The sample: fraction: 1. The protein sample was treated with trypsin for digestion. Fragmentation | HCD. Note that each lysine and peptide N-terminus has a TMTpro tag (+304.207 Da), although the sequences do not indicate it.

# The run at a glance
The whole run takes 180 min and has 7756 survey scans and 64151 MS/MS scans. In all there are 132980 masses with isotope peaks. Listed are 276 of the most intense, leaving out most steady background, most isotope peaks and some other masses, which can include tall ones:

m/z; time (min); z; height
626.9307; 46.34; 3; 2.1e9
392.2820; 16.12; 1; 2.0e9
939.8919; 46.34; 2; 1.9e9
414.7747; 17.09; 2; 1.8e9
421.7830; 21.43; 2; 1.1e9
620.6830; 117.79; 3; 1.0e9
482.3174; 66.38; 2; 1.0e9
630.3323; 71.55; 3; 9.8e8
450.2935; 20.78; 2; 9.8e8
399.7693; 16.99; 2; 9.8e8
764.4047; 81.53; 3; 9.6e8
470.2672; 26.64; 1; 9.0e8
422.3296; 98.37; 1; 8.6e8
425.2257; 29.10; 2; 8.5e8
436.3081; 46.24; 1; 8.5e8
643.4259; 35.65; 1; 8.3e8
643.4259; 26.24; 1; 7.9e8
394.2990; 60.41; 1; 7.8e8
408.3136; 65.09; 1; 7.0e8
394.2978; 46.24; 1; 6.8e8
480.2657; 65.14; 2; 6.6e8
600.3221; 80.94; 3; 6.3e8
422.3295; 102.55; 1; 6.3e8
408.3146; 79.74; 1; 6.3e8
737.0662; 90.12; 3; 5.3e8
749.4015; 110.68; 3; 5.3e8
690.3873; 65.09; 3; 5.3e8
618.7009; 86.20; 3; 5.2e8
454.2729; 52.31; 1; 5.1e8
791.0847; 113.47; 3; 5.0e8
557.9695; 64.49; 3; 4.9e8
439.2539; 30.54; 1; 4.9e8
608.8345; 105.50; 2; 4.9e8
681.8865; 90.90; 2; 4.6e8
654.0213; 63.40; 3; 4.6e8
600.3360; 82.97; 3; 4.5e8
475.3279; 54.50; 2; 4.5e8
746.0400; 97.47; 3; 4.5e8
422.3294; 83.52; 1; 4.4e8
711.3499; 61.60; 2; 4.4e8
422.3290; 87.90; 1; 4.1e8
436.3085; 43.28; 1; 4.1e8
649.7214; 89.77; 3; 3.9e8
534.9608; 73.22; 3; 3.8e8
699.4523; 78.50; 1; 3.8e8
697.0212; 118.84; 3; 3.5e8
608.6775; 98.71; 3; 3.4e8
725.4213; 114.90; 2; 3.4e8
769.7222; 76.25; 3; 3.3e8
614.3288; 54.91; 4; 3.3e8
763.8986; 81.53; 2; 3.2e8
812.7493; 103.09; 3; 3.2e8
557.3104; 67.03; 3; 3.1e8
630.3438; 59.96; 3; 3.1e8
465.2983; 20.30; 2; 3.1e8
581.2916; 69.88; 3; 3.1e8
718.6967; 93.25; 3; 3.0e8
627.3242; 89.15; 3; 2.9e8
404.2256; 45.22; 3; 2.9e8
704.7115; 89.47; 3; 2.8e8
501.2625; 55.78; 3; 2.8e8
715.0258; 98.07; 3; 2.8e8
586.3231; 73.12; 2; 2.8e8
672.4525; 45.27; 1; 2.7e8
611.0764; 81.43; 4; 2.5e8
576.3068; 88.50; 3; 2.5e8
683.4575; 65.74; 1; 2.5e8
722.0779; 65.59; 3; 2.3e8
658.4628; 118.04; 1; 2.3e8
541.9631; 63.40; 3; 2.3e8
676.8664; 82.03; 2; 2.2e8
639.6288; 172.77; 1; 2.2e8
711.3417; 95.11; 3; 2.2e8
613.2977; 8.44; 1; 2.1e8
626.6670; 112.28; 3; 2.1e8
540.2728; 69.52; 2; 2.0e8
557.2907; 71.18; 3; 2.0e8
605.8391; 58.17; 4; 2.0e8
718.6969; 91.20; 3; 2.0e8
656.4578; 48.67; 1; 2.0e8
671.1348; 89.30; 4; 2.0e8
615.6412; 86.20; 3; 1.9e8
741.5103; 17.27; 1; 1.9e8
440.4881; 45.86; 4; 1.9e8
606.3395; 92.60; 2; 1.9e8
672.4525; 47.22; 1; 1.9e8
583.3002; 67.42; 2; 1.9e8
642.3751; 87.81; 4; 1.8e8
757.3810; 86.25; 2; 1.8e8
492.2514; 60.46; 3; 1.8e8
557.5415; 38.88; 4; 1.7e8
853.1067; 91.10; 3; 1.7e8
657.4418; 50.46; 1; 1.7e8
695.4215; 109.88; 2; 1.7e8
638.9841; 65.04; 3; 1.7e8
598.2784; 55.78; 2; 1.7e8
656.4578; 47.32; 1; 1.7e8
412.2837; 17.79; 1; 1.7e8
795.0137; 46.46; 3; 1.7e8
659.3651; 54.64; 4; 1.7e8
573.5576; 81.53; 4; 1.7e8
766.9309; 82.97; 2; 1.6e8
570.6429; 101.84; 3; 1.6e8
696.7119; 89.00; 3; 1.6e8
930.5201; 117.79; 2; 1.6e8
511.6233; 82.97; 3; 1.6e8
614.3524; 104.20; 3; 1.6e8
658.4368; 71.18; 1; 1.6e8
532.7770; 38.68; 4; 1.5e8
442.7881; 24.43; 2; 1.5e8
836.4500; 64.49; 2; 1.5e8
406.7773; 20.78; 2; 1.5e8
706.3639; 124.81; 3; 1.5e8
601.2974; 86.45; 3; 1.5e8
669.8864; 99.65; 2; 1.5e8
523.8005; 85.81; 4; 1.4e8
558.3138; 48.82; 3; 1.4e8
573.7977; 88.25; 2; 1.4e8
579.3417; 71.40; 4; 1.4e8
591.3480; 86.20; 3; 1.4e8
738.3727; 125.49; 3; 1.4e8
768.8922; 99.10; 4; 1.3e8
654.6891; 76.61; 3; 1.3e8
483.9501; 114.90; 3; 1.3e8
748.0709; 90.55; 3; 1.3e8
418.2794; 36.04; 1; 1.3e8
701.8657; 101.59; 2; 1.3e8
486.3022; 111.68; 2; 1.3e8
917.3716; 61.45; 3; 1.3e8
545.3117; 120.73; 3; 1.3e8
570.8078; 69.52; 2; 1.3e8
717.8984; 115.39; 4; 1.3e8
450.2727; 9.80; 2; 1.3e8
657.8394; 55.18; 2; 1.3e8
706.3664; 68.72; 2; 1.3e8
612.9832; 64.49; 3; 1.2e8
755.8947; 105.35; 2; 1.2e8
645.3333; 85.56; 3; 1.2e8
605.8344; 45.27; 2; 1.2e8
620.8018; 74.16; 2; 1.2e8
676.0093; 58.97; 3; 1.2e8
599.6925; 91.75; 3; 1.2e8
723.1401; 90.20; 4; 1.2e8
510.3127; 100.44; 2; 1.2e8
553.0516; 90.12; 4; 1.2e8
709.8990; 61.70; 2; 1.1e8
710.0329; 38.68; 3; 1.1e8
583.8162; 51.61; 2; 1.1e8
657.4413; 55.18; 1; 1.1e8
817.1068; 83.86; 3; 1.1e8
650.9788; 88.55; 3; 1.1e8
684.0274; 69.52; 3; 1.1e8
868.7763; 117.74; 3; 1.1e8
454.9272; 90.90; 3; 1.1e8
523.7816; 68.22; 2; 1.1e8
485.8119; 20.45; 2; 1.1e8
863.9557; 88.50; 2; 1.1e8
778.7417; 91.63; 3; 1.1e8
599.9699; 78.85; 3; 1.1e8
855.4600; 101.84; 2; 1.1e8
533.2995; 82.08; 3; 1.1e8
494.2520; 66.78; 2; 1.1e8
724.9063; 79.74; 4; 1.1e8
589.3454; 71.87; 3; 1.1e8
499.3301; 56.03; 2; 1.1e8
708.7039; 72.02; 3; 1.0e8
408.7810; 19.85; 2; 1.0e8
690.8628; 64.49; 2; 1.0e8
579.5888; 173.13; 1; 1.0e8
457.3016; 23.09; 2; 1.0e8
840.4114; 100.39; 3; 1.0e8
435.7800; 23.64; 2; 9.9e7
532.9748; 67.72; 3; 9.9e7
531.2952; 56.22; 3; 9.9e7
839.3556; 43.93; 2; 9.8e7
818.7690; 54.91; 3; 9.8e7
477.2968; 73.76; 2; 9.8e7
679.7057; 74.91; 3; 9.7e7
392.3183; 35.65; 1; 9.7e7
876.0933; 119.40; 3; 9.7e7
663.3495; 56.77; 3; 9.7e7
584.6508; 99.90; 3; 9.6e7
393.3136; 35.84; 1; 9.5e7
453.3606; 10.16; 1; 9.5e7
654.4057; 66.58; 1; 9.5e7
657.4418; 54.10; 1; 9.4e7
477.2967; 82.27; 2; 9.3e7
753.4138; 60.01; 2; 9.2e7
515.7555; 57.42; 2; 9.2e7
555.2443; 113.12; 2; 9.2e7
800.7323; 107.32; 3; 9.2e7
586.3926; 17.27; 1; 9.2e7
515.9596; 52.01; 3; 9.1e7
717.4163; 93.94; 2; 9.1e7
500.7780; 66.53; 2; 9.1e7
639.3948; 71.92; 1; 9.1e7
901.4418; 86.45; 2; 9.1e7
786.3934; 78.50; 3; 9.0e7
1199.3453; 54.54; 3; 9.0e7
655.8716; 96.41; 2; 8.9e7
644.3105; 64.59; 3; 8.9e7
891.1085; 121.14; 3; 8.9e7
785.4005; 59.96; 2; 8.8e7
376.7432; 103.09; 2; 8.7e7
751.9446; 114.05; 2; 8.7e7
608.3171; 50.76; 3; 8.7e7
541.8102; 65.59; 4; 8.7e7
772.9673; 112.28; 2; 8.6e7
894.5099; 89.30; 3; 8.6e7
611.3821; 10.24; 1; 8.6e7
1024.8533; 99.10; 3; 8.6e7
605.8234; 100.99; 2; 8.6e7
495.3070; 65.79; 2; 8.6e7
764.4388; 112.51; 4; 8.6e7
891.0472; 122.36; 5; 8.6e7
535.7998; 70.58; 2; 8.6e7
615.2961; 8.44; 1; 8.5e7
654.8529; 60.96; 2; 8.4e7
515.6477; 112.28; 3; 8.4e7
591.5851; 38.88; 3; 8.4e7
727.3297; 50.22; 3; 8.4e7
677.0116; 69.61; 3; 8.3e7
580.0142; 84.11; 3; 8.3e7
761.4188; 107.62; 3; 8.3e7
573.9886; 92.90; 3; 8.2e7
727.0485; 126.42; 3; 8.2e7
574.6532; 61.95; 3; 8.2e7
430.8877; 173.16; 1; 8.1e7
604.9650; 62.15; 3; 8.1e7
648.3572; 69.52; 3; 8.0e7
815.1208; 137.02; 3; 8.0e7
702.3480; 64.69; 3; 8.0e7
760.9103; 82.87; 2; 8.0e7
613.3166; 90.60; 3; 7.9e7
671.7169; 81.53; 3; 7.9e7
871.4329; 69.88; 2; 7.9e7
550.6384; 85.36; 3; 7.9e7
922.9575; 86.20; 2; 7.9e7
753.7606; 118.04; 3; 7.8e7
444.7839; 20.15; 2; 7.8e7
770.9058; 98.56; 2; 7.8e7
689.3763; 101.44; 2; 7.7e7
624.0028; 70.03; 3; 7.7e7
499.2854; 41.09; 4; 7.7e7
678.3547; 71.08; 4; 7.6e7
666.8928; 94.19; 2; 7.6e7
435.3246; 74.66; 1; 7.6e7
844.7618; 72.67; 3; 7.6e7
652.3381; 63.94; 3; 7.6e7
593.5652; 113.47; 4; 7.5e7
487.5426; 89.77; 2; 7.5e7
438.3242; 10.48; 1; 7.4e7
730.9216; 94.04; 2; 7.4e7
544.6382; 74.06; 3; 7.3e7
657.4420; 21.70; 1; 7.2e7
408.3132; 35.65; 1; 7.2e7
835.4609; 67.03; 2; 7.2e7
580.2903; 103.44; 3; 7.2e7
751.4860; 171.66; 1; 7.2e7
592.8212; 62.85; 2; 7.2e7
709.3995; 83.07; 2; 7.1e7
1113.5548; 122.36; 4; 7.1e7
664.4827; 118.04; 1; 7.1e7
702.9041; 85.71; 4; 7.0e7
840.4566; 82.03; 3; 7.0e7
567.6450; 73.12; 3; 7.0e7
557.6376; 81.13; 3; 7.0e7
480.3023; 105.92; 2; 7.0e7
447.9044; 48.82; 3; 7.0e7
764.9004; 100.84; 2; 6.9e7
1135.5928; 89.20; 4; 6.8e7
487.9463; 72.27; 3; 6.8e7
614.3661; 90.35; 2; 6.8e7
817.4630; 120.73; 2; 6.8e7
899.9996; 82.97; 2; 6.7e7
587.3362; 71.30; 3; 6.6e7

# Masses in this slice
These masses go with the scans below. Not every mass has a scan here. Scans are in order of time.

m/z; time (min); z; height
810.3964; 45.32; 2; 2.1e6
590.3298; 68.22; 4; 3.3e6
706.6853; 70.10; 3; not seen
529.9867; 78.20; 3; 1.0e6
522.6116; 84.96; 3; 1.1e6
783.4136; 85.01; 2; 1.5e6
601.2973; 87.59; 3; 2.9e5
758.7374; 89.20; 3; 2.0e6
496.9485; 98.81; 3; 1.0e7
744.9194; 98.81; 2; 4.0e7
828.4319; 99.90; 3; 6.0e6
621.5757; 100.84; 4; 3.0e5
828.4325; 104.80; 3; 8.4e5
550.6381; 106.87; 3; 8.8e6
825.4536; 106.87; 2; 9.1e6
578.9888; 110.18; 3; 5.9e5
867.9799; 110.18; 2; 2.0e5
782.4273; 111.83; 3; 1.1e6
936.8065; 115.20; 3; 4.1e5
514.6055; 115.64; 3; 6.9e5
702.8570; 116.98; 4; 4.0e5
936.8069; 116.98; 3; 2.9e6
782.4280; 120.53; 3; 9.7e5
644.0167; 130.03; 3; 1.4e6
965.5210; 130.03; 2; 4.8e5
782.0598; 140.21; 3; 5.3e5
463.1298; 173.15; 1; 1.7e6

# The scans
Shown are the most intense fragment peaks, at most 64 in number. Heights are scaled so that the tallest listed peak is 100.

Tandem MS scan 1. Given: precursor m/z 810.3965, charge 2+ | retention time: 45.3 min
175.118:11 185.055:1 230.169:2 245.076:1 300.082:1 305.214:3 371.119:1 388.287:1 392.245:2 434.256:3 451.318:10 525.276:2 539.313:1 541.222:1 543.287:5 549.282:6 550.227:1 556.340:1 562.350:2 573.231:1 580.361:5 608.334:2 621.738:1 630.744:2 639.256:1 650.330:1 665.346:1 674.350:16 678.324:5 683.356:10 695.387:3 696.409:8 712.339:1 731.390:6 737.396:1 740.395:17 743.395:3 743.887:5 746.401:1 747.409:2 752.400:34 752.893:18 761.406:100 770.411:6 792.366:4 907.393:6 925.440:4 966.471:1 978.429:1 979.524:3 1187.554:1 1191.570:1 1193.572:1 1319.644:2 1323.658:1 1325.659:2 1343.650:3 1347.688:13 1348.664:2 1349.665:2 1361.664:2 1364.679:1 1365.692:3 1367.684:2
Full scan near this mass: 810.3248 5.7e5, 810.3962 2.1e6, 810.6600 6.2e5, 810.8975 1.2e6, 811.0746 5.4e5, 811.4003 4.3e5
Assignments: 175.12 (y1); 543.29 (y5); 392.25 (b1); 539.31 (b2); 525.28 (y5-H2O); 608.33 (b3-H3PO4); 979.52 (b6-H3PO4); 1347.69 (b10-H3PO4); 674.35 (b10-H3PO4 2+); 678.32 (a3); 761.41 (precursor-H3PO4 2+); 305.21 (cleaved tag)
Best candidate: SFS[Phospho]SQRPGVDR
Posterior probability: 0.30
Alternatives: SFSS[Phospho]QRPGVDR - 0.15
Positional isomers that this scan does not fully resolve.

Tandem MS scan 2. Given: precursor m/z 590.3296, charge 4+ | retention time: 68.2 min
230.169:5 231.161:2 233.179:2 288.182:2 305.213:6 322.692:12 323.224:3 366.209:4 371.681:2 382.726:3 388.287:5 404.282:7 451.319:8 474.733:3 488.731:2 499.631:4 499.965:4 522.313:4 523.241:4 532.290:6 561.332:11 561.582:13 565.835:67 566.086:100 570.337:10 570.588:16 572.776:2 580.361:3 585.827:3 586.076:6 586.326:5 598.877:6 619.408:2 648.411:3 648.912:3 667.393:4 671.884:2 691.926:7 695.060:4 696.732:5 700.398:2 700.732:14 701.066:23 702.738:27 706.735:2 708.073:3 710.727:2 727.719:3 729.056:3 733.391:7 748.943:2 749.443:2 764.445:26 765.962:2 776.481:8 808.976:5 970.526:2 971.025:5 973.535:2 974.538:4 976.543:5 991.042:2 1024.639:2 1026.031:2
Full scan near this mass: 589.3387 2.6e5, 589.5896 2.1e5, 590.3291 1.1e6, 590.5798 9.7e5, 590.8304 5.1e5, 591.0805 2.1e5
Assignments: 451.32 (y1); 580.36 (y2); 667.39 (y3); 764.45 (y4); 382.73 (y4 2+); 598.88 (y5 2+); 648.41 (y6 2+); 691.93 (y7 2+); 808.98 (y9 2+); 231.16 (b1 2+); 288.18 (b2 2+); 371.68 (b3 2+); 488.73 (b5 2+); 532.29 (b8 3+); 322.69 (b3-H3PO4 2+); 366.21 (b4-H3PO4 2+); 523.24 (b6-H2O 2+); 572.78 (b7-H2O 2+); 748.94 (b8-H3PO4 2+); 565.84 (precursor-H3PO4 4+); 585.83 (precursor-H2O 4+); 586.08 (precursor-NH3 4+); 619.41 (internal-SVK); 305.21 (cleaved tag); 566.09 (precursor-H3PO4 4+ isotope); 586.33 (precursor-NH3 4+ isotope); 648.91 (y6 2+ isotope); 749.44 (b8-H3PO4 2+ isotope)
Best candidate: RNS[Phospho]SFSVKPSEK
Posterior probability: 0.98

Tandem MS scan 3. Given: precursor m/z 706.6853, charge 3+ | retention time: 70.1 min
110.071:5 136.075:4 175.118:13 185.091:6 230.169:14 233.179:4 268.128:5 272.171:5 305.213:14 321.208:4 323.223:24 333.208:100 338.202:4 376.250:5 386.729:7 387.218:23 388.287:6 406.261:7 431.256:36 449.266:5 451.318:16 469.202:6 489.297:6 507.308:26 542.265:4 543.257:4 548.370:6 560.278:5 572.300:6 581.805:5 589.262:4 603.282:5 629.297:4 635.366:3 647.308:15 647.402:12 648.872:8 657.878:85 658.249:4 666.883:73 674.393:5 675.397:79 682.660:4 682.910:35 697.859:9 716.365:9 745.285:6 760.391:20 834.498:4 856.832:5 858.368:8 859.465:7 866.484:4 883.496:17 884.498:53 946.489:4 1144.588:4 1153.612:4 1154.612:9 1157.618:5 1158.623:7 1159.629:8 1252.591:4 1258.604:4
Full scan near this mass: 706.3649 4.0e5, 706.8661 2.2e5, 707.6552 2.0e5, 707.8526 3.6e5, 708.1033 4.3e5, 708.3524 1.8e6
Assignments: 175.12 (y1); 658.25 (y5); 745.29 (y6); 858.37 (y7); 406.26 (b1); 507.31 (b2); 675.40 (b4); 560.28 (y5-H3PO4); 647.31 (y6-H3PO4); 760.39 (y7-H3PO4); 859.47 (y8-H3PO4); 946.49 (y9-H3PO4); 489.30 (b2-H2O); 647.40 (a4); 305.21 (cleaved tag)
Best candidate: TTPAPSTNSVLSTS[Phospho]TNR
Posterior probability: 0.50
Alternatives: TTPAPSTNSVLSTST[Phospho]NR - 0.30; TTPAPSTNSVLST[Phospho]STNR - 0.15
Positional isomers that this scan does not fully resolve.

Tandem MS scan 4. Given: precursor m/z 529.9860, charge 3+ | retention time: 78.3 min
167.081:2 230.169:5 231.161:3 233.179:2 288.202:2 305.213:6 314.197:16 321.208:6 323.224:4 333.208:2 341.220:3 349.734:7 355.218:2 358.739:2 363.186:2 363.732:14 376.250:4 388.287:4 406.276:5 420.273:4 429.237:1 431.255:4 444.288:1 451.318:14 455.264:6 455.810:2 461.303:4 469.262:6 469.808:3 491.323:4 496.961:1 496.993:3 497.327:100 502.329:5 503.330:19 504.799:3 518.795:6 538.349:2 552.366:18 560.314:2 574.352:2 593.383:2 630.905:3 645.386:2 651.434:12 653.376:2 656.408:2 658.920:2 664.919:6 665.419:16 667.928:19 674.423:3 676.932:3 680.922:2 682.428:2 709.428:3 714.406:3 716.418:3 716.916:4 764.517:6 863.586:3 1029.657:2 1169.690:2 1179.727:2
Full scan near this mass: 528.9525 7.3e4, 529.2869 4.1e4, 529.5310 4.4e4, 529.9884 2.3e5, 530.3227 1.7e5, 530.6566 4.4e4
Assignments: 451.32 (y1); 552.37 (y2); 651.43 (y3); 764.52 (y4); 863.59 (y5); 231.16 (b1 2+); 363.19 (b3 2+); 469.26 (b5 2+); 518.80 (b6 2+); 1029.66 (y7-H3PO4); 314.20 (b3-H3PO4 2+); 363.73 (b4-H3PO4 2+); 420.27 (b5-H3PO4 2+); 469.81 (b6-H3PO4 2+); 560.31 (b7-H2O 2+); 497.33 (precursor-H3PO4 3+); 305.21 (cleaved tag)
Best candidate: RPS[Phospho]VLVTK
Posterior probability: 0.99

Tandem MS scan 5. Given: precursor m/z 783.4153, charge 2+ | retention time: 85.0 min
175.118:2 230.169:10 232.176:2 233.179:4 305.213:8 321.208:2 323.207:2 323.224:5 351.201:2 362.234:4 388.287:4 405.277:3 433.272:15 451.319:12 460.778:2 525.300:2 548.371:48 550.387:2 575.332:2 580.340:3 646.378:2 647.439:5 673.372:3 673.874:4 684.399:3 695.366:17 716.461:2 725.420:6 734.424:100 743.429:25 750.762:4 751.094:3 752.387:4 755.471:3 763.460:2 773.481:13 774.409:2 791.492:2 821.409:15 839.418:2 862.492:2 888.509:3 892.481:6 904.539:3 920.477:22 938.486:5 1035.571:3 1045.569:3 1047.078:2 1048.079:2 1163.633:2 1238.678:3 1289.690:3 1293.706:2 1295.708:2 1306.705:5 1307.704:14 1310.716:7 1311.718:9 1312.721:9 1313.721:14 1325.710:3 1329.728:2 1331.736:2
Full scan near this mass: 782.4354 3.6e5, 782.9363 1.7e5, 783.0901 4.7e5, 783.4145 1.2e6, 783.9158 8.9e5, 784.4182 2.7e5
Assignments: 451.32 (y1); 548.37 (y2); 647.44 (y3); 362.23 (b1); 433.27 (b2); 580.34 (b3); 695.37 (b4); 752.39 (b5); 716.46 (y4-H3PO4); 773.48 (y5-H3PO4); 888.51 (y6-H3PO4); 1035.57 (y7-H3PO4); 821.41 (b6-H3PO4); 920.48 (b7-H3PO4); 405.28 (a2); 734.42 (precursor-H3PO4 2+); 774.41 (precursor-H2O 2+); 305.21 (cleaved tag)
Best candidate: GAFDGS[Phospho]VPK
Posterior probability: 0.99

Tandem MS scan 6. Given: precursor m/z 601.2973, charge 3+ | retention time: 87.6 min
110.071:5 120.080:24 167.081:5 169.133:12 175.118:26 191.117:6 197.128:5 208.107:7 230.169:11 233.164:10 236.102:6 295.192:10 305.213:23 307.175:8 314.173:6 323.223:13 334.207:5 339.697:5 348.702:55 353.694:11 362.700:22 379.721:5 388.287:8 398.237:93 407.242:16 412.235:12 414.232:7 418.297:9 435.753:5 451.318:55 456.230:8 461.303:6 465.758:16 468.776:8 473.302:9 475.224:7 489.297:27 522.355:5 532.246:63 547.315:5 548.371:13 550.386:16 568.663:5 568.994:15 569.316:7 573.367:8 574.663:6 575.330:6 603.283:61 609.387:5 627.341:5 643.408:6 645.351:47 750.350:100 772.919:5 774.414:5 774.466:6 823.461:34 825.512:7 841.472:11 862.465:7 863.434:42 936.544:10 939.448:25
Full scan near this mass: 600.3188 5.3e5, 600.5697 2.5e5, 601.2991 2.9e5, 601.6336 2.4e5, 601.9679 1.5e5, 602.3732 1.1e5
Assignments: 175.12 (y1); 475.22 (y4); 532.25 (y5); 603.28 (y6); 750.35 (y7); 863.43 (y8); 489.30 (b2); 939.45 (b6); 645.35 (b4-H3PO4); 841.47 (b6-H3PO4); 461.30 (a2); 169.13 (internal-PV-CO); 197.13 (internal-PV); 120.08 (immonium F); 305.21 (cleaved tag)
Best candidate: PSSS[Phospho]PVIFAGGQDR
Posterior probability: 0.75
Alternatives: PSS[Phospho]SPVIFAGGQDR - 0.20
Positional isomers that this scan does not fully resolve.

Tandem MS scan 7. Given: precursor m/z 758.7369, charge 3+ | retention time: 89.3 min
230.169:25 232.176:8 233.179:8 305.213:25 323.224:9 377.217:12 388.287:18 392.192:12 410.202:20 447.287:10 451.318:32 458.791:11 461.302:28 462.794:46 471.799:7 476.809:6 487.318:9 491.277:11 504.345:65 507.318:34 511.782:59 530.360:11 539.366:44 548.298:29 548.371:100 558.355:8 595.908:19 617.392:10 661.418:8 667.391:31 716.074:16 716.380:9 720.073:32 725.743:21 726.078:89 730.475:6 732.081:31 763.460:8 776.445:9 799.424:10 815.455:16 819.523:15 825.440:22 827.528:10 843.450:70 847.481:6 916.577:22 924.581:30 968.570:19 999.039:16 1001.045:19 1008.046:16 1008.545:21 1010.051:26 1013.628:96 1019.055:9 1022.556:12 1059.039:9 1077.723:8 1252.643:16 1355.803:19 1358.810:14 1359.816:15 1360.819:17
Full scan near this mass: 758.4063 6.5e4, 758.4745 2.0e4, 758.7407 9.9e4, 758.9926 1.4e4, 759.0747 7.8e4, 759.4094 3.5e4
Assignments: 451.32 (y1); 548.37 (y2); 1022.56 (y6); 511.78 (y6 2+); 716.38 (y10 2+); 491.28 (b2); 548.30 (b3); 843.45 (b6); 1252.64 (b10); 530.36 (y2-H2O); 617.39 (y3-H3PO4); 730.48 (y4-H3PO4); 827.53 (y5-H3PO4); 924.58 (y6-H3PO4); 462.79 (y6-H3PO4 2+); 667.39 (y10-H3PO4 2+); 825.44 (b6-H2O); 815.46 (a6); 726.08 (precursor-H3PO4 3+); 410.20 (internal-PPSQ); 305.21 (cleaved tag)
Best candidate: GEGPPTPPSQPPLS[Phospho]PK
Posterior probability: 0.98

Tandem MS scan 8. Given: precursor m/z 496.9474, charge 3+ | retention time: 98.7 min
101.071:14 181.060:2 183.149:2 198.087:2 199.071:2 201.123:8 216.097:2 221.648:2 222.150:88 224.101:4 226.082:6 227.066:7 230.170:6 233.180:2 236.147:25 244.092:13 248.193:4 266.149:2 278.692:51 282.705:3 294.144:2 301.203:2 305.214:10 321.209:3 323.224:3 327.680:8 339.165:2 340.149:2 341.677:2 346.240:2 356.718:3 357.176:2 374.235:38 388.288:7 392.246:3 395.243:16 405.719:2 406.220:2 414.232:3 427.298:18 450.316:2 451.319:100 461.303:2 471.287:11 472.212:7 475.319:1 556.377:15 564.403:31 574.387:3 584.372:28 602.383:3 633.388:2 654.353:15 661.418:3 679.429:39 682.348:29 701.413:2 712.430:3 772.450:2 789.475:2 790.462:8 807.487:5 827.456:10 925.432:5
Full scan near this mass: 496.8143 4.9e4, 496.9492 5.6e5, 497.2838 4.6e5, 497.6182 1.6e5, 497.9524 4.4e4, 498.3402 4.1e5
Assignments: 451.32 (y1); 564.40 (y2); 282.71 (y2 2+); 679.43 (y3); 807.49 (y4); 472.21 (b1); 682.35 (b3); 925.43 (b5); 661.42 (y3-H2O); 789.48 (y4-H2O); 790.46 (y4-NH3); 395.24 (y4-H2O 2+); 471.29 (b2-H3PO4); 584.37 (b3-H3PO4); 712.43 (b4-H3PO4); 827.46 (b5-H3PO4); 654.35 (a3); 216.10 (internal-QD-CO); 244.09 (internal-QD); 357.18 (internal-LQD); 101.07 (immonium Q); 305.21 (cleaved tag)
Best candidate: S[Phospho]PLQDLK
Posterior probability: 0.99

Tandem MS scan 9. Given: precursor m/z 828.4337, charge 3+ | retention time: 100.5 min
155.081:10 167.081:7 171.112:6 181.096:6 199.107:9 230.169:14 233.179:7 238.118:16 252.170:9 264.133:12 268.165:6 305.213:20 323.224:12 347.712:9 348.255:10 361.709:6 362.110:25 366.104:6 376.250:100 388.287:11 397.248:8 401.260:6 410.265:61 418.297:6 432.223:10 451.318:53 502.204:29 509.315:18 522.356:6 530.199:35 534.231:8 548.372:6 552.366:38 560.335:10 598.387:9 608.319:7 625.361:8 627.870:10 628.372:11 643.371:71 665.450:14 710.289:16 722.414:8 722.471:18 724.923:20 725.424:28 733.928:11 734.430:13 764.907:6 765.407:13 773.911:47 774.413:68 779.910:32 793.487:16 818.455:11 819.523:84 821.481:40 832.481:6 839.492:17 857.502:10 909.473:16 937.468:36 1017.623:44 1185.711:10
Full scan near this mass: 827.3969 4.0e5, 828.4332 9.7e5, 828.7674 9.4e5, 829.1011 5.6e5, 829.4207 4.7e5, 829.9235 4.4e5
Assignments: 451.32 (y1); 552.37 (y2); 665.45 (y3); 722.47 (y4); 819.52 (y5); 410.27 (y5 2+); 1017.62 (y7); 509.32 (y7 2+); 1185.71 (y9); 773.91 (y12 2+); 376.25 (b1); 560.34 (b3); 937.47 (b6); 401.26 (y5-H2O 2+); 627.87 (y10-H3PO4 2+); 724.92 (y12-H3PO4 2+); 764.91 (y12-H2O 2+); 643.37 (b4-H3PO4); 839.49 (b6-H3PO4); 348.26 (a1); 909.47 (a6); 155.08 (internal-PG); 171.11 (internal-GL); 181.10 (internal-PT-H2O); 199.11 (internal-PT); 268.17 (internal-PGL); 362.11 (internal-PPS[Phospho]); 366.10 (internal-PST[Phospho]); 530.20 (internal-PPS[Phospho]PA); 305.21 (cleaved tag); 628.37 (y10-H3PO4 2+ isotope); 725.42 (y12-H3PO4 2+ isotope); 774.41 (y12 2+ isotope)
Best candidate: APST[Phospho]PVPPS[Phospho]PAPTPGLTK
Posterior probability: 0.98

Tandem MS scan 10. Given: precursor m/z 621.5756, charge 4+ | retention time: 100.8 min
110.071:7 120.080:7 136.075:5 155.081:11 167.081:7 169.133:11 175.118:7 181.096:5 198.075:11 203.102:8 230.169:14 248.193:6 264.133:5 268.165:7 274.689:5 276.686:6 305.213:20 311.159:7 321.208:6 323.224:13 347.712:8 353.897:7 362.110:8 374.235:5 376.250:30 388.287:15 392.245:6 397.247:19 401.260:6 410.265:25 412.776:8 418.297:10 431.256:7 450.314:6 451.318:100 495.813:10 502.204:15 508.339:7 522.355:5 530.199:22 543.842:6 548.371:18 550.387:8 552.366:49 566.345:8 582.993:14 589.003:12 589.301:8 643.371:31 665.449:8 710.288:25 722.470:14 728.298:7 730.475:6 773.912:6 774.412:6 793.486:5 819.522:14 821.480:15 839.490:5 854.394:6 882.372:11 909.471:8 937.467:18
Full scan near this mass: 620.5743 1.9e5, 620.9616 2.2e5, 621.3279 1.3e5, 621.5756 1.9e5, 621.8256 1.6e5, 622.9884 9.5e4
The same neutral mass as scan 9, in a different charge state and at about the same time. Recurring here: that scan's b6, y1, y2, y3, y4, y5, y5 2+ and y12 2+.
Assignments: 451.32 (y1); 552.37 (y2); 276.69 (y2 2+); 665.45 (y3); 722.47 (y4); 819.52 (y5); 410.27 (y5 2+); 773.91 (y12 2+); 376.25 (b1); 937.47 (b6); 401.26 (y5-H2O 2+); 643.37 (b4-H3PO4); 839.49 (b6-H3PO4); 909.47 (a6); 268.17 (internal-PGL); 362.11 (internal-PPS[Phospho]); 530.20 (internal-PPS[Phospho]PA); 305.21 (cleaved tag); 774.41 (y12 2+ isotope)
Best candidate: APST[Phospho]PVPPS[Phospho]PAPTPGLTK
Posterior probability: 0.50
Alternatives: APS[Phospho]TPVPPS[Phospho]PAPTPGLTK - 0.20; APST[Phospho]PVPPSPAPT[Phospho]PGLTK - 0.10
Positional isomers that this scan does not fully resolve.

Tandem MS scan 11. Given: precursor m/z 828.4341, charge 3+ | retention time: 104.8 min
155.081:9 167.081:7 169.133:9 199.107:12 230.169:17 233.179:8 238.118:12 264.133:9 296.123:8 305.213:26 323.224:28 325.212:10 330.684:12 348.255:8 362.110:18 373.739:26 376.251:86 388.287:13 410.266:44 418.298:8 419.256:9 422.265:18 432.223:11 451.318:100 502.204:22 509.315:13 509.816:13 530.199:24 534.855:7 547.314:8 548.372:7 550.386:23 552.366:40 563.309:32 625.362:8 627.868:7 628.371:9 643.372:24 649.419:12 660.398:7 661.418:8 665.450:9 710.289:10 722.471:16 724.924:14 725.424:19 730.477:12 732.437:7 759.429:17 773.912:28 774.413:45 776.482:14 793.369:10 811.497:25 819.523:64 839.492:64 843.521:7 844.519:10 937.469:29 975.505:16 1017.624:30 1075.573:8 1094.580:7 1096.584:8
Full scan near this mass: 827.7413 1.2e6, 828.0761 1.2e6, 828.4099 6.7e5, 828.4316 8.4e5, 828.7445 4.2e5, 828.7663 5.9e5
Same precursor as scan 9, but 4 min later. The peaks in common include that scan's y2, y3, y4, y5, y5 2+, y7, y7 2+ and y12 2+.
Assignments: 451.32 (y1); 552.37 (y2); 665.45 (y3); 722.47 (y4); 819.52 (y5); 410.27 (y5 2+); 1017.62 (y7); 509.32 (y7 2+); 773.91 (y12 2+); 376.25 (b1); 937.47 (b6); 627.87 (y10-H3PO4 2+); 724.92 (y12-H3PO4 2+); 643.37 (b4-H3PO4); 839.49 (b6-H3PO4); 348.26 (a1); 155.08 (internal-PG); 199.11 (internal-PT); 362.11 (internal-PPS[Phospho]); 530.20 (internal-PPS[Phospho]PA); 305.21 (cleaved tag); 509.82 (y7 2+ isotope); 628.37 (y10-H3PO4 2+ isotope); 725.42 (y12-H3PO4 2+ isotope); 774.41 (y12 2+ isotope)
Best candidate: APST[Phospho]PVPPS[Phospho]PAPTPGLTK
Posterior probability: 0.85
Alternatives: APS[Phospho]TPVPPS[Phospho]PAPTPGLTK - 0.15
Positional isomers that this scan does not fully resolve.

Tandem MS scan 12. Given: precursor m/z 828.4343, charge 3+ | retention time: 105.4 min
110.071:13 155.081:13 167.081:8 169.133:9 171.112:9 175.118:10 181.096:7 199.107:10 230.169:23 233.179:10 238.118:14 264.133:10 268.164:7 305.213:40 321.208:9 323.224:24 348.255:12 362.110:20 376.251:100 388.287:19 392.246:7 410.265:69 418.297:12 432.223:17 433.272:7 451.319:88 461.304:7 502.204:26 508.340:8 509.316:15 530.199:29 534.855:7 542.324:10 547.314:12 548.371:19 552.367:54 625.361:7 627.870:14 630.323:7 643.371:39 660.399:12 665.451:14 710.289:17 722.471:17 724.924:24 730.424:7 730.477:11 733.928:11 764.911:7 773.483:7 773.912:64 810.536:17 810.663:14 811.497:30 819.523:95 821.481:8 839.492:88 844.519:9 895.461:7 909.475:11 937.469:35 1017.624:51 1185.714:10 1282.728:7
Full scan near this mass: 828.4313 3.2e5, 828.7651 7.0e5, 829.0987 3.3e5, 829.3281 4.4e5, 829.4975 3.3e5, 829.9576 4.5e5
The same precursor as scan 11. Recurring here: that scan's y2, y3, y4, y5, y5 2+, y7, y7 2+ and y12 2+.
Assignments: 451.32 (y1); 552.37 (y2); 665.45 (y3); 722.47 (y4); 819.52 (y5); 410.27 (y5 2+); 1017.62 (y7); 509.32 (y7 2+); 1185.71 (y9); 773.91 (y12 2+); 376.25 (b1); 937.47 (b6); 627.87 (y10-H3PO4 2+); 724.92 (y12-H3PO4 2+); 764.91 (y12-H2O 2+); 542.32 (b3-H2O); 643.37 (b4-H3PO4); 839.49 (b6-H3PO4); 348.26 (a1); 909.48 (a6); 155.08 (internal-PG); 171.11 (internal-GL); 181.10 (internal-PT-H2O); 199.11 (internal-PT); 268.16 (internal-PGL); 362.11 (internal-PPS[Phospho]); 530.20 (internal-PPS[Phospho]PA); 305.21 (cleaved tag)
Best candidate: APST[Phospho]PVPPS[Phospho]PAPTPGLTK
Posterior probability: 0.70
Alternatives: APS[Phospho]TPVPPS[Phospho]PAPTPGLTK - 0.25
Positional isomers that this scan does not fully resolve.

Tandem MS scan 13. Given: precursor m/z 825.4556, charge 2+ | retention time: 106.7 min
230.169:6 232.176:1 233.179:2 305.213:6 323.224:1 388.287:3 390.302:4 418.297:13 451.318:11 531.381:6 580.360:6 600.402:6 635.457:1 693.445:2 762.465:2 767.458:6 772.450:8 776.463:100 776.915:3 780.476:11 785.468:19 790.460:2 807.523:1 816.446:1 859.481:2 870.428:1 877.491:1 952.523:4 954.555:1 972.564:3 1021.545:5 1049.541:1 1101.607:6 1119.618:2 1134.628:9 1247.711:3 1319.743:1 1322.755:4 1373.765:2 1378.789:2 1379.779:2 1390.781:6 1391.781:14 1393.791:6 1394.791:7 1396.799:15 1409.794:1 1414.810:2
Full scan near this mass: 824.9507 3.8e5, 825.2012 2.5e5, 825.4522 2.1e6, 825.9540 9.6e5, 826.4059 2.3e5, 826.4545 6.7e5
Assignments: 451.32 (y1); 580.36 (y2); 693.45 (y3); 780.48 (y4); 952.52 (y6); 418.30 (b1); 531.38 (b2); 870.43 (b5); 762.47 (y4-H2O); 877.49 (y5-H2O); 1021.55 (y7-H3PO4); 1134.63 (y8-H3PO4); 600.40 (b3-H3PO4); 772.45 (b5-H3PO4); 859.48 (b6-H3PO4); 972.56 (b7-H3PO4); 1101.61 (b8-H3PO4); 390.30 (a1); 776.46 (precursor-H3PO4 2+); 816.45 (precursor-H2O 2+); 305.21 (cleaved tag)
Best candidate: LLS[Phospho]GDSIEK
Posterior probability: 0.99

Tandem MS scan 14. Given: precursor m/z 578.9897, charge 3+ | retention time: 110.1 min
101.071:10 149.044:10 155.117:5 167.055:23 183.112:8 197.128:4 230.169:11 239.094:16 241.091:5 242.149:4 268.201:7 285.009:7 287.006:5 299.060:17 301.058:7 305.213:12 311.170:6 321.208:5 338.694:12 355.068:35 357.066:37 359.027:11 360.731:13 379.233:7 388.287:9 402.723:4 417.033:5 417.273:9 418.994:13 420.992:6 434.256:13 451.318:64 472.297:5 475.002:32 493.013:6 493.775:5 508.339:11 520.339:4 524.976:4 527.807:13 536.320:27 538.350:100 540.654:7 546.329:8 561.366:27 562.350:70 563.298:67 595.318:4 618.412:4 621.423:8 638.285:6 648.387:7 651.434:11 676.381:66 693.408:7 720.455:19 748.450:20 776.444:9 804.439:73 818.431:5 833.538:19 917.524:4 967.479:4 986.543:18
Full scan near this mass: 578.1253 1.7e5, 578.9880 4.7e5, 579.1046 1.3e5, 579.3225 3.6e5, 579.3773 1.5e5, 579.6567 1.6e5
Assignments: 451.32 (y1); 538.35 (y2); 651.43 (y3); 818.43 (y4); 434.26 (b1); 563.30 (b2); 676.38 (b3); 804.44 (b4); 917.52 (b5); 520.34 (y2-H2O); 720.46 (y4-H3PO4); 360.73 (y4-H3PO4 2+); 833.54 (y5-H3PO4); 417.27 (y5-H3PO4 2+); 986.54 (b6-H3PO4); 648.39 (a3); 776.44 (a4); 546.33 (precursor-H3PO4 3+); 242.15 (internal-LQ); 101.07 (immonium Q); 305.21 (cleaved tag)
Best candidate: EELQIS[Phospho]LSK
Posterior probability: 0.90

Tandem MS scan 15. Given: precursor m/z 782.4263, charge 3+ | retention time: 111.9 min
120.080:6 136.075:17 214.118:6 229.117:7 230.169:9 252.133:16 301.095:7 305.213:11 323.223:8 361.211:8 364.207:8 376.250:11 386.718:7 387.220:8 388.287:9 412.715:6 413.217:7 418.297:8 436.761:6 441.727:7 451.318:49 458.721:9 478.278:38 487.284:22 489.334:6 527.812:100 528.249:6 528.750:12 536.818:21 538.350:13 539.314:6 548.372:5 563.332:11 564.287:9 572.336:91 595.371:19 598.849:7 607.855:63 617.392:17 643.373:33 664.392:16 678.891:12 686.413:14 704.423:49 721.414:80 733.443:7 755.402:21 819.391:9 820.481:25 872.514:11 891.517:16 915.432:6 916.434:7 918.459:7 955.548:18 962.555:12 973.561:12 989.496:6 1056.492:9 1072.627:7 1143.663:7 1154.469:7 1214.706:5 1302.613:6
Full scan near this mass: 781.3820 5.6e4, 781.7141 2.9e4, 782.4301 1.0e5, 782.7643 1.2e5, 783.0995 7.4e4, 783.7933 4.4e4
Assignments: 451.32 (y1); 538.35 (y2); 595.37 (y3); 819.39 (y5); 918.46 (y6); 989.50 (y7); 418.30 (b1); 489.33 (b2); 617.39 (b4); 704.42 (b5); 872.51 (b7); 973.56 (b8); 1072.63 (b9); 1143.66 (b10); 1214.71 (b11); 664.39 (y4-H3PO4); 721.41 (y5-H3PO4); 361.21 (y5-H3PO4 2+); 820.48 (y6-H3PO4); 891.52 (y7-H3PO4); 962.56 (y8-H3PO4); 686.41 (b5-H2O); 955.55 (b8-H2O); 214.12 (internal-AAA); 305.21 (cleaved tag)
Best candidate: LAGASPATVAAAAAVGS[Phospho]GSK
Posterior probability: 0.99

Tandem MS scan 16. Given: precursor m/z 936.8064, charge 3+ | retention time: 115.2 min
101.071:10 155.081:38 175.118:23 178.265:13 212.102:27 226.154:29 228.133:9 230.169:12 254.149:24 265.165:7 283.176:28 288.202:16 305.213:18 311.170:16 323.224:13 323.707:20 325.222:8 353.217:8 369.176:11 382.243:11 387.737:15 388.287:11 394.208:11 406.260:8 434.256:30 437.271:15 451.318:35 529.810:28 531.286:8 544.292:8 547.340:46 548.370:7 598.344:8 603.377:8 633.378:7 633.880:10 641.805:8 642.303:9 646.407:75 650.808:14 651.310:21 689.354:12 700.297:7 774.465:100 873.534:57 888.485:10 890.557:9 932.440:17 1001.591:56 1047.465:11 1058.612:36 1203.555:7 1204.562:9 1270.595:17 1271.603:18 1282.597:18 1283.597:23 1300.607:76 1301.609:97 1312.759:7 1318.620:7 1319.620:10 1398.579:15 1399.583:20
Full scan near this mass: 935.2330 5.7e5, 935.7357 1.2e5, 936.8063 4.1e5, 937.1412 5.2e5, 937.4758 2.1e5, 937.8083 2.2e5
Assignments: 175.12 (y1); 288.20 (y2); 700.30 (y6); 1398.58 (y13); 434.26 (b1); 547.34 (b2); 646.41 (b3); 774.47 (b4); 873.53 (b5); 1001.59 (b6); 1058.61 (b7); 531.29 (y5-H3PO4); 689.35 (y7-H3PO4); 932.44 (y9-H3PO4); 1047.47 (y10-H3PO4); 1203.56 (y12-H3PO4); 1300.61 (y13-H3PO4); 650.81 (y13-H3PO4 2+); 406.26 (a1); 155.08 (internal-GP); 212.10 (internal-GPG); 228.13 (internal-VQ); 254.15 (internal-PGV); 311.17 (internal-GPGV); 353.22 (internal-PGVV); 369.18 (internal-PGVD); 101.07 (immonium Q); 305.21 (cleaved tag); 651.31 (y13-H3PO4 2+ isotope); 1204.56 (y12-H3PO4 isotope); 1301.61 (y13-H3PO4 isotope); 1399.58 (y13 isotope)
Best candidate: ELVQVQGPGVVPGVDNESASSS[Phospho]IR
Posterior probability: 0.35
Alternatives: ELVQVQGPGVVPGVDNESAS[Phospho]SSIR - 0.30; ELVQVQGPGVVPGVDNESASS[Phospho]SIR - 0.25
Positional isomers that this scan does not fully resolve.

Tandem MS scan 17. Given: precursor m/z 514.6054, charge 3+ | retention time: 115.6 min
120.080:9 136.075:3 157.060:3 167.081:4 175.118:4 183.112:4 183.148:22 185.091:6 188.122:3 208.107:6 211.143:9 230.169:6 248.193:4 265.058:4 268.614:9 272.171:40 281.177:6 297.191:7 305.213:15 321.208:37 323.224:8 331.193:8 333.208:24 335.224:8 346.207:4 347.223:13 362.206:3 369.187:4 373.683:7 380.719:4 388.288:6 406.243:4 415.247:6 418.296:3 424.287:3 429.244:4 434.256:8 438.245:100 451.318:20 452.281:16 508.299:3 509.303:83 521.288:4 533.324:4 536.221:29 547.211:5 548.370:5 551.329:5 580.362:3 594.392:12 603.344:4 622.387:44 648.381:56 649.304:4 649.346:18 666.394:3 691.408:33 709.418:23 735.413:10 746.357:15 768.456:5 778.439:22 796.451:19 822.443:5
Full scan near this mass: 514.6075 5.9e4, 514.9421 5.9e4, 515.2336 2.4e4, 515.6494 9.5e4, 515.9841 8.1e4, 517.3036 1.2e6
Assignments: 175.12 (y1); 272.17 (y2); 536.22 (y4); 268.61 (y4 2+); 649.30 (y5); 746.36 (y6); 373.68 (y6 2+); 452.28 (b1); 509.30 (b2); 622.39 (b3); 709.42 (b4); 796.45 (b5); 438.25 (y4-H3PO4); 551.33 (y5-H3PO4); 648.38 (y6-H3PO4); 735.41 (y7-H3PO4); 822.44 (y8-H3PO4); 691.41 (b4-H2O); 778.44 (b5-H2O); 424.29 (a1); 594.39 (a3); 768.46 (a5); 167.08 (internal-SP-H2O); 183.15 (internal-PL-CO); 185.09 (internal-SP); 211.14 (internal-PL); 265.06 (internal-PS[Phospho]); 120.08 (immonium F); 305.21 (cleaved tag)
Best candidate: FGLSSPLPS[Phospho]PR
Posterior probability: 0.99

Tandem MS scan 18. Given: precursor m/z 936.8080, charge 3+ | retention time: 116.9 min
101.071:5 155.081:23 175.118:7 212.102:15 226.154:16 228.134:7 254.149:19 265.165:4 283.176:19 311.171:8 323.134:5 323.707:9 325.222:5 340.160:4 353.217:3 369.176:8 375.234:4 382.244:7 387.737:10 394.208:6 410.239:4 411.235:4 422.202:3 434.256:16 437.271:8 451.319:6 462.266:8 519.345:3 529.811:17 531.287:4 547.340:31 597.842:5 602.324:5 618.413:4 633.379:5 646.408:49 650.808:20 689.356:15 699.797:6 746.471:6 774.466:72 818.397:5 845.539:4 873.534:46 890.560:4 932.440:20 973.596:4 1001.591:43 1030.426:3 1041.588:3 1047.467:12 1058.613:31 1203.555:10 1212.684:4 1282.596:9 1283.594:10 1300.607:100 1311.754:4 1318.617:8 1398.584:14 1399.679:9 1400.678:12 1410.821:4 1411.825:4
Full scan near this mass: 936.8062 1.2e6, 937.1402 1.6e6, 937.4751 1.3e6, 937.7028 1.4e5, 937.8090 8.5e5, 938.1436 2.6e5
Assignments: 175.12 (y1); 375.23 (y3); 462.27 (y4); 1030.43 (y9); 1398.58 (y13); 699.80 (y13 2+); 434.26 (b1); 547.34 (b2); 646.41 (b3); 774.47 (b4); 873.53 (b5); 1001.59 (b6); 1058.61 (b7); 1212.68 (b9); 1311.75 (b10); 1410.82 (b11); 531.29 (y5-H3PO4); 602.32 (y6-H3PO4); 689.36 (y7-H3PO4); 818.40 (y8-H3PO4); 932.44 (y9-H3PO4); 1047.47 (y10-H3PO4); 1203.56 (y12-H3PO4); 1300.61 (y13-H3PO4); 650.81 (y13-H3PO4 2+); 1399.68 (y14-H3PO4); 1041.59 (b7-NH3); 519.35 (a2); 618.41 (a3); 746.47 (a4); 845.54 (a5); 973.60 (a6); 155.08 (internal-GP); 212.10 (internal-GPG); 228.13 (internal-VQ); 254.15 (internal-PGV); 311.17 (internal-GPGV); 340.16 (internal-QGPG); 353.22 (internal-PGVV); 369.18 (internal-PGVD); 101.07 (immonium Q); 1400.68 (y14-H3PO4 isotope); 1411.83 (b11 isotope)
Best candidate: ELVQVQGPGVVPGVDNESAS[Phospho]SSIR
Posterior probability: 0.90
Alternatives: ELVQVQGPGVVPGVDNES[Phospho]ASSSIR - 0.05
Positional isomers that this scan does not fully resolve.

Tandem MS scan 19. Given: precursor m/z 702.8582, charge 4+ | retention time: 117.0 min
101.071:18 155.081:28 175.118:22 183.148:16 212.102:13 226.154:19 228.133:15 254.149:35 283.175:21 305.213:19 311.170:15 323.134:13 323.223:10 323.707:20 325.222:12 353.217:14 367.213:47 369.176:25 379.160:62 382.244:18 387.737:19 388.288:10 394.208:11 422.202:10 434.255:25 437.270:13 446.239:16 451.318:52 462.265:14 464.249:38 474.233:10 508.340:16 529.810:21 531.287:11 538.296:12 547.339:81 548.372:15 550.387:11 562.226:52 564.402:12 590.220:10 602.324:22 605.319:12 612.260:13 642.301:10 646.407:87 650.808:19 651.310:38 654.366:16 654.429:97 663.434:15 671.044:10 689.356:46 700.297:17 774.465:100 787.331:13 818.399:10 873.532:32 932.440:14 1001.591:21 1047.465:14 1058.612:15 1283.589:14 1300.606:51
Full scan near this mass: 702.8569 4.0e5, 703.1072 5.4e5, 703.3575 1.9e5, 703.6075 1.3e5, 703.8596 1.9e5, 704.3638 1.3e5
The same neutral mass as scan 18, in a different charge state and at about the same time. The peaks in common include that scan's b2, b3, b4, b5, b6, b7, y1 and y4.
Assignments: 175.12 (y1); 462.27 (y4); 700.30 (y6); 787.33 (y7); 434.26 (b1); 547.34 (b2); 646.41 (b3); 774.47 (b4); 873.53 (b5); 1001.59 (b6); 1058.61 (b7); 531.29 (y5-H3PO4); 602.32 (y6-H3PO4); 689.36 (y7-H3PO4); 818.40 (y8-H3PO4); 932.44 (y9-H3PO4); 1047.47 (y10-H3PO4); 1300.61 (y13-H3PO4); 650.81 (y13-H3PO4 2+); 212.10 (internal-GPG); 254.15 (internal-PGV); 311.17 (internal-GPGV); 353.22 (internal-PGVV); 369.18 (internal-PGVD); 612.26 (internal-PGVDNE); 101.07 (immonium Q); 305.21 (cleaved tag)
Best candidate: ELVQVQGPGVVPGVDNESAS[Phospho]SSIR
Posterior probability: 0.95

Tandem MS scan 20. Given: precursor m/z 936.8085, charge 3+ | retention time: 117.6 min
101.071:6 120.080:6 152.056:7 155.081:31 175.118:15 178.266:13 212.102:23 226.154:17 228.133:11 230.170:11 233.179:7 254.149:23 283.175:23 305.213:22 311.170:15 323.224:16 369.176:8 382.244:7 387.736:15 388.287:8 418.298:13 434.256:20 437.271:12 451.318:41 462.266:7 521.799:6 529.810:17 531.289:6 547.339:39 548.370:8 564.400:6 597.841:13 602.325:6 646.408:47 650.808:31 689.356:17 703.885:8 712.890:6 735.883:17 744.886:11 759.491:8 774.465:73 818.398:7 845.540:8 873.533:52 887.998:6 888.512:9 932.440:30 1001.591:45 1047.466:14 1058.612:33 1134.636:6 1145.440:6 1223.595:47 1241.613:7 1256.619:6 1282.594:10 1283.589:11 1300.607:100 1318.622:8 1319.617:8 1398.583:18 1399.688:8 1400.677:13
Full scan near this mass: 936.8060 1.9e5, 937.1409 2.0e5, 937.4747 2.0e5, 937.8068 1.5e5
Same neutral mass as scan 19, at another charge. Recurring here: that scan's b2, b3, b4, b5, b6, b7, y1 and y4.
Assignments: 175.12 (y1); 462.27 (y4); 1145.44 (y10); 1398.58 (y13); 434.26 (b1); 547.34 (b2); 646.41 (b3); 774.47 (b4); 873.53 (b5); 1001.59 (b6); 1058.61 (b7); 531.29 (y5-H3PO4); 602.33 (y6-H3PO4); 689.36 (y7-H3PO4); 818.40 (y8-H3PO4); 932.44 (y9-H3PO4); 1047.47 (y10-H3PO4); 1300.61 (y13-H3PO4); 650.81 (y13-H3PO4 2+); 1399.69 (y14-H3PO4); 845.54 (a5); 155.08 (internal-GP); 212.10 (internal-GPG); 228.13 (internal-VQ); 254.15 (internal-PGV); 311.17 (internal-GPGV); 369.18 (internal-PGVD); 101.07 (immonium Q); 305.21 (cleaved tag)
Best candidate: ELVQVQGPGVVPGVDNESAS[Phospho]SSIR
Posterior probability: 0.90

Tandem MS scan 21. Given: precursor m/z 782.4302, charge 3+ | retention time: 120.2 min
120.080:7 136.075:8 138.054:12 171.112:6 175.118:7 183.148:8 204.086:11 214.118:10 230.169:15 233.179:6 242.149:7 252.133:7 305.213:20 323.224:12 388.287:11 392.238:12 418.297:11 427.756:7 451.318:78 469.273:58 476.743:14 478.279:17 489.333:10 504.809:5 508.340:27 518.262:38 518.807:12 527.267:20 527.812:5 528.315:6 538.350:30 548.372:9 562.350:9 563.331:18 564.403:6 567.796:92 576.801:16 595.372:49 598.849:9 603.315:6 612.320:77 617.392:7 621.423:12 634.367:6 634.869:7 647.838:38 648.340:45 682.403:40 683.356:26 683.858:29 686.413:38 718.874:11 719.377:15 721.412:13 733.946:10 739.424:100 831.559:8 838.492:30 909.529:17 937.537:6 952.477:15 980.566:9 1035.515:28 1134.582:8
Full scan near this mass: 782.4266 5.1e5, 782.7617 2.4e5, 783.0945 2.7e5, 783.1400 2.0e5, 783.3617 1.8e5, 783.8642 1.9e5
The same precursor as scan 15, but 8 min later. A modification may sit on another residue here, which would move the fragments between the two sites. Shared peaks include scan 15's b1, b2, b4, y1, y2 and y3.
Assignments: 451.32 (y1); 538.35 (y2); 595.37 (y3); 682.40 (y4); 739.42 (y5); 838.49 (y6); 909.53 (y7); 980.57 (y8); 418.30 (b1); 489.33 (b2); 617.39 (b4); 952.48 (b7); 721.41 (y5-H2O); 686.41 (b5-H3PO4); 1035.52 (b8-H2O); 1134.58 (b9-H2O); 214.12 (internal-AAA); 242.15 (internal-VAA); 305.21 (cleaved tag)
Best candidate: LAGAS[Phospho]PATVAAAAAVGSGSK
Posterior probability: 0.99

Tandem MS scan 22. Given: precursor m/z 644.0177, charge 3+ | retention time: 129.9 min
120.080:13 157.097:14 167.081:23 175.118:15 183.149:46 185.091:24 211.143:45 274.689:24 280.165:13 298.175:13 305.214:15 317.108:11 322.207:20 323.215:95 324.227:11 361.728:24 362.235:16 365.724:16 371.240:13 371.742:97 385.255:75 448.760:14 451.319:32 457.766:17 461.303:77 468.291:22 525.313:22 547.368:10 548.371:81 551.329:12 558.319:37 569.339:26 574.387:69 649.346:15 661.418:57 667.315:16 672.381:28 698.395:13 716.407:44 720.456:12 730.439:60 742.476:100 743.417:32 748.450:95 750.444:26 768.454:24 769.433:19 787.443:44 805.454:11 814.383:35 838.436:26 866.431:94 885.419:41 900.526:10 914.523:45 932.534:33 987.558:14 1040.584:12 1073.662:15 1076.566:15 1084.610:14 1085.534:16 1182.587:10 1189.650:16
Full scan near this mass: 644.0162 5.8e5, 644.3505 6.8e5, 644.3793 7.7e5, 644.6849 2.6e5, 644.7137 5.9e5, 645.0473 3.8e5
Assignments: 175.12 (y1); 385.26 (y3); 667.32 (y5); 814.38 (y6); 885.42 (y7); 1085.53 (y9); 1182.59 (y10); 362.24 (b1); 461.30 (b2); 574.39 (b3); 661.42 (b4); 748.45 (b5); 932.53 (b7); 468.29 (y4-H3PO4); 569.34 (y5-H3PO4); 716.41 (y6-H3PO4); 787.44 (y7-H3PO4); 900.53 (y8-H3PO4); 987.56 (y9-H3PO4); 1084.61 (y10-H3PO4); 730.44 (b5-H2O); 914.52 (b7-H2O); 720.46 (a5); 157.10 (internal-SP-CO); 167.08 (internal-SP-H2O); 183.15 (internal-PI-CO); 185.09 (internal-SP); 211.14 (internal-PI); 280.17 (internal-PSL-H2O); 298.18 (internal-PSL); 120.08 (immonium F); 305.21 (cleaved tag)
Best candidate: GVLSSPSLAFTT[Phospho]PIR
Posterior probability: 0.95

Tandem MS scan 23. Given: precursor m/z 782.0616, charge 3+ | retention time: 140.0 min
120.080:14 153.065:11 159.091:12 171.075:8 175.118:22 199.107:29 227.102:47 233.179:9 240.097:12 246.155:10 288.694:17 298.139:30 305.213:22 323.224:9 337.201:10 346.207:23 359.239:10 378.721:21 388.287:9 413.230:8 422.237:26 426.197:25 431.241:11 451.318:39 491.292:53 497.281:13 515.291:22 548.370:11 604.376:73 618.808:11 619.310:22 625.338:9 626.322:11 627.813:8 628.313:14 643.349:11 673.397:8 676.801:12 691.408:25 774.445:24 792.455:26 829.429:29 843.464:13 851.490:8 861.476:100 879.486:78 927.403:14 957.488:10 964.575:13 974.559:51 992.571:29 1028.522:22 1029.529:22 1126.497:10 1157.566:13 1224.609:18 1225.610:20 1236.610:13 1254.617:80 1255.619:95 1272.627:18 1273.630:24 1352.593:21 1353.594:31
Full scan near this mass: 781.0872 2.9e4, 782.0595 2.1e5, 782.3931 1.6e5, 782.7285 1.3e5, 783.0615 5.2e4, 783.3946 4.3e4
Assignments: 175.12 (y1); 246.16 (y2); 359.24 (y3); 927.40 (y7); 1126.50 (y9); 1352.59 (y11); 676.80 (y11 2+); 491.29 (b1); 604.38 (b2); 691.41 (b3); 792.46 (b4); 879.49 (b5); 992.57 (b6); 515.29 (y5-H3PO4); 643.35 (y6-H3PO4); 829.43 (y7-H3PO4); 957.49 (y8-H3PO4); 1028.52 (y9-H3PO4); 1157.57 (y10-H3PO4); 1254.62 (y11-H3PO4); 627.81 (y11-H3PO4 2+); 673.40 (b3-H2O); 774.45 (b4-H2O); 861.48 (b5-H2O); 974.56 (b6-H2O); 851.49 (a5); 964.58 (a6); 199.11 (internal-PE-CO); 227.10 (internal-PE); 298.14 (internal-PEA); 426.20 (internal-PEAQ); 159.09 (immonium W); 305.21 (cleaved tag); 1029.53 (y9-H3PO4 isotope); 1255.62 (y11-H3PO4 isotope); 1353.59 (y11 isotope)
Best candidate: WLSTSIPEAQWQSS[Phospho]LAR
Posterior probability: 0.55
Alternatives: WLSTSIPEAQWQS[Phospho]SLAR - 0.45
Positional isomers that this scan does not fully resolve.

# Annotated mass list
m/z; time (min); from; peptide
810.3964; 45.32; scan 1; SFS[Phospho]SQRPGVDR (only a guess)
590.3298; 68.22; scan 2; RNS[Phospho]SFSVKPSEK
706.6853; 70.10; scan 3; TTPAPSTNSVLSTS[Phospho]TNR (site uncertain)
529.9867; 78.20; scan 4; RPS[Phospho]VLVTK
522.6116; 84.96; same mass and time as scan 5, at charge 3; GAFDGS[Phospho]VPK
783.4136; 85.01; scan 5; GAFDGS[Phospho]VPK
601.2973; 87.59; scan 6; PSSS[Phospho]PVIFAGGQDR (site uncertain)
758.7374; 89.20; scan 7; GEGPPTPPSQPPLS[Phospho]PK
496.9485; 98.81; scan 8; S[Phospho]PLQDLK
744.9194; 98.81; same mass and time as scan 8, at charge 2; S[Phospho]PLQDLK
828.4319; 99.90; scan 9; APST[Phospho]PVPPS[Phospho]PAPTPGLTK
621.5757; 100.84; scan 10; APST[Phospho]PVPPS[Phospho]PAPTPGLTK (site uncertain)
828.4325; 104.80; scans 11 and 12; APST[Phospho]PVPPS[Phospho]PAPTPGLTK (site uncertain)
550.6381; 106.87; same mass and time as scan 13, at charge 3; LLS[Phospho]GDSIEK
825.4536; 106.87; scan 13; LLS[Phospho]GDSIEK
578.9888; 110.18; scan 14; EELQIS[Phospho]LSK
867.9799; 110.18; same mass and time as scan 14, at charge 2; EELQIS[Phospho]LSK
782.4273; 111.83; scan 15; LAGASPATVAAAAAVGS[Phospho]GSK
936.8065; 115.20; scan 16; ELVQVQGPGVVPGVDNESASSS[Phospho]IR (site uncertain)
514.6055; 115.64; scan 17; FGLSSPLPS[Phospho]PR
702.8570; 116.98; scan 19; ELVQVQGPGVVPGVDNESAS[Phospho]SSIR
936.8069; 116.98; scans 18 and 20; ELVQVQGPGVVPGVDNESAS[Phospho]SSIR
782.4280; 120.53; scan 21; LAGAS[Phospho]PATVAAAAAVGSGSK
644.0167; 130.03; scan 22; GVLSSPSLAFTT[Phospho]PIR
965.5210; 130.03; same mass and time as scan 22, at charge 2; GVLSSPSLAFTT[Phospho]PIR
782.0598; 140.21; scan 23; WLSTSIPEAQWQSS[Phospho]LAR (site uncertain)
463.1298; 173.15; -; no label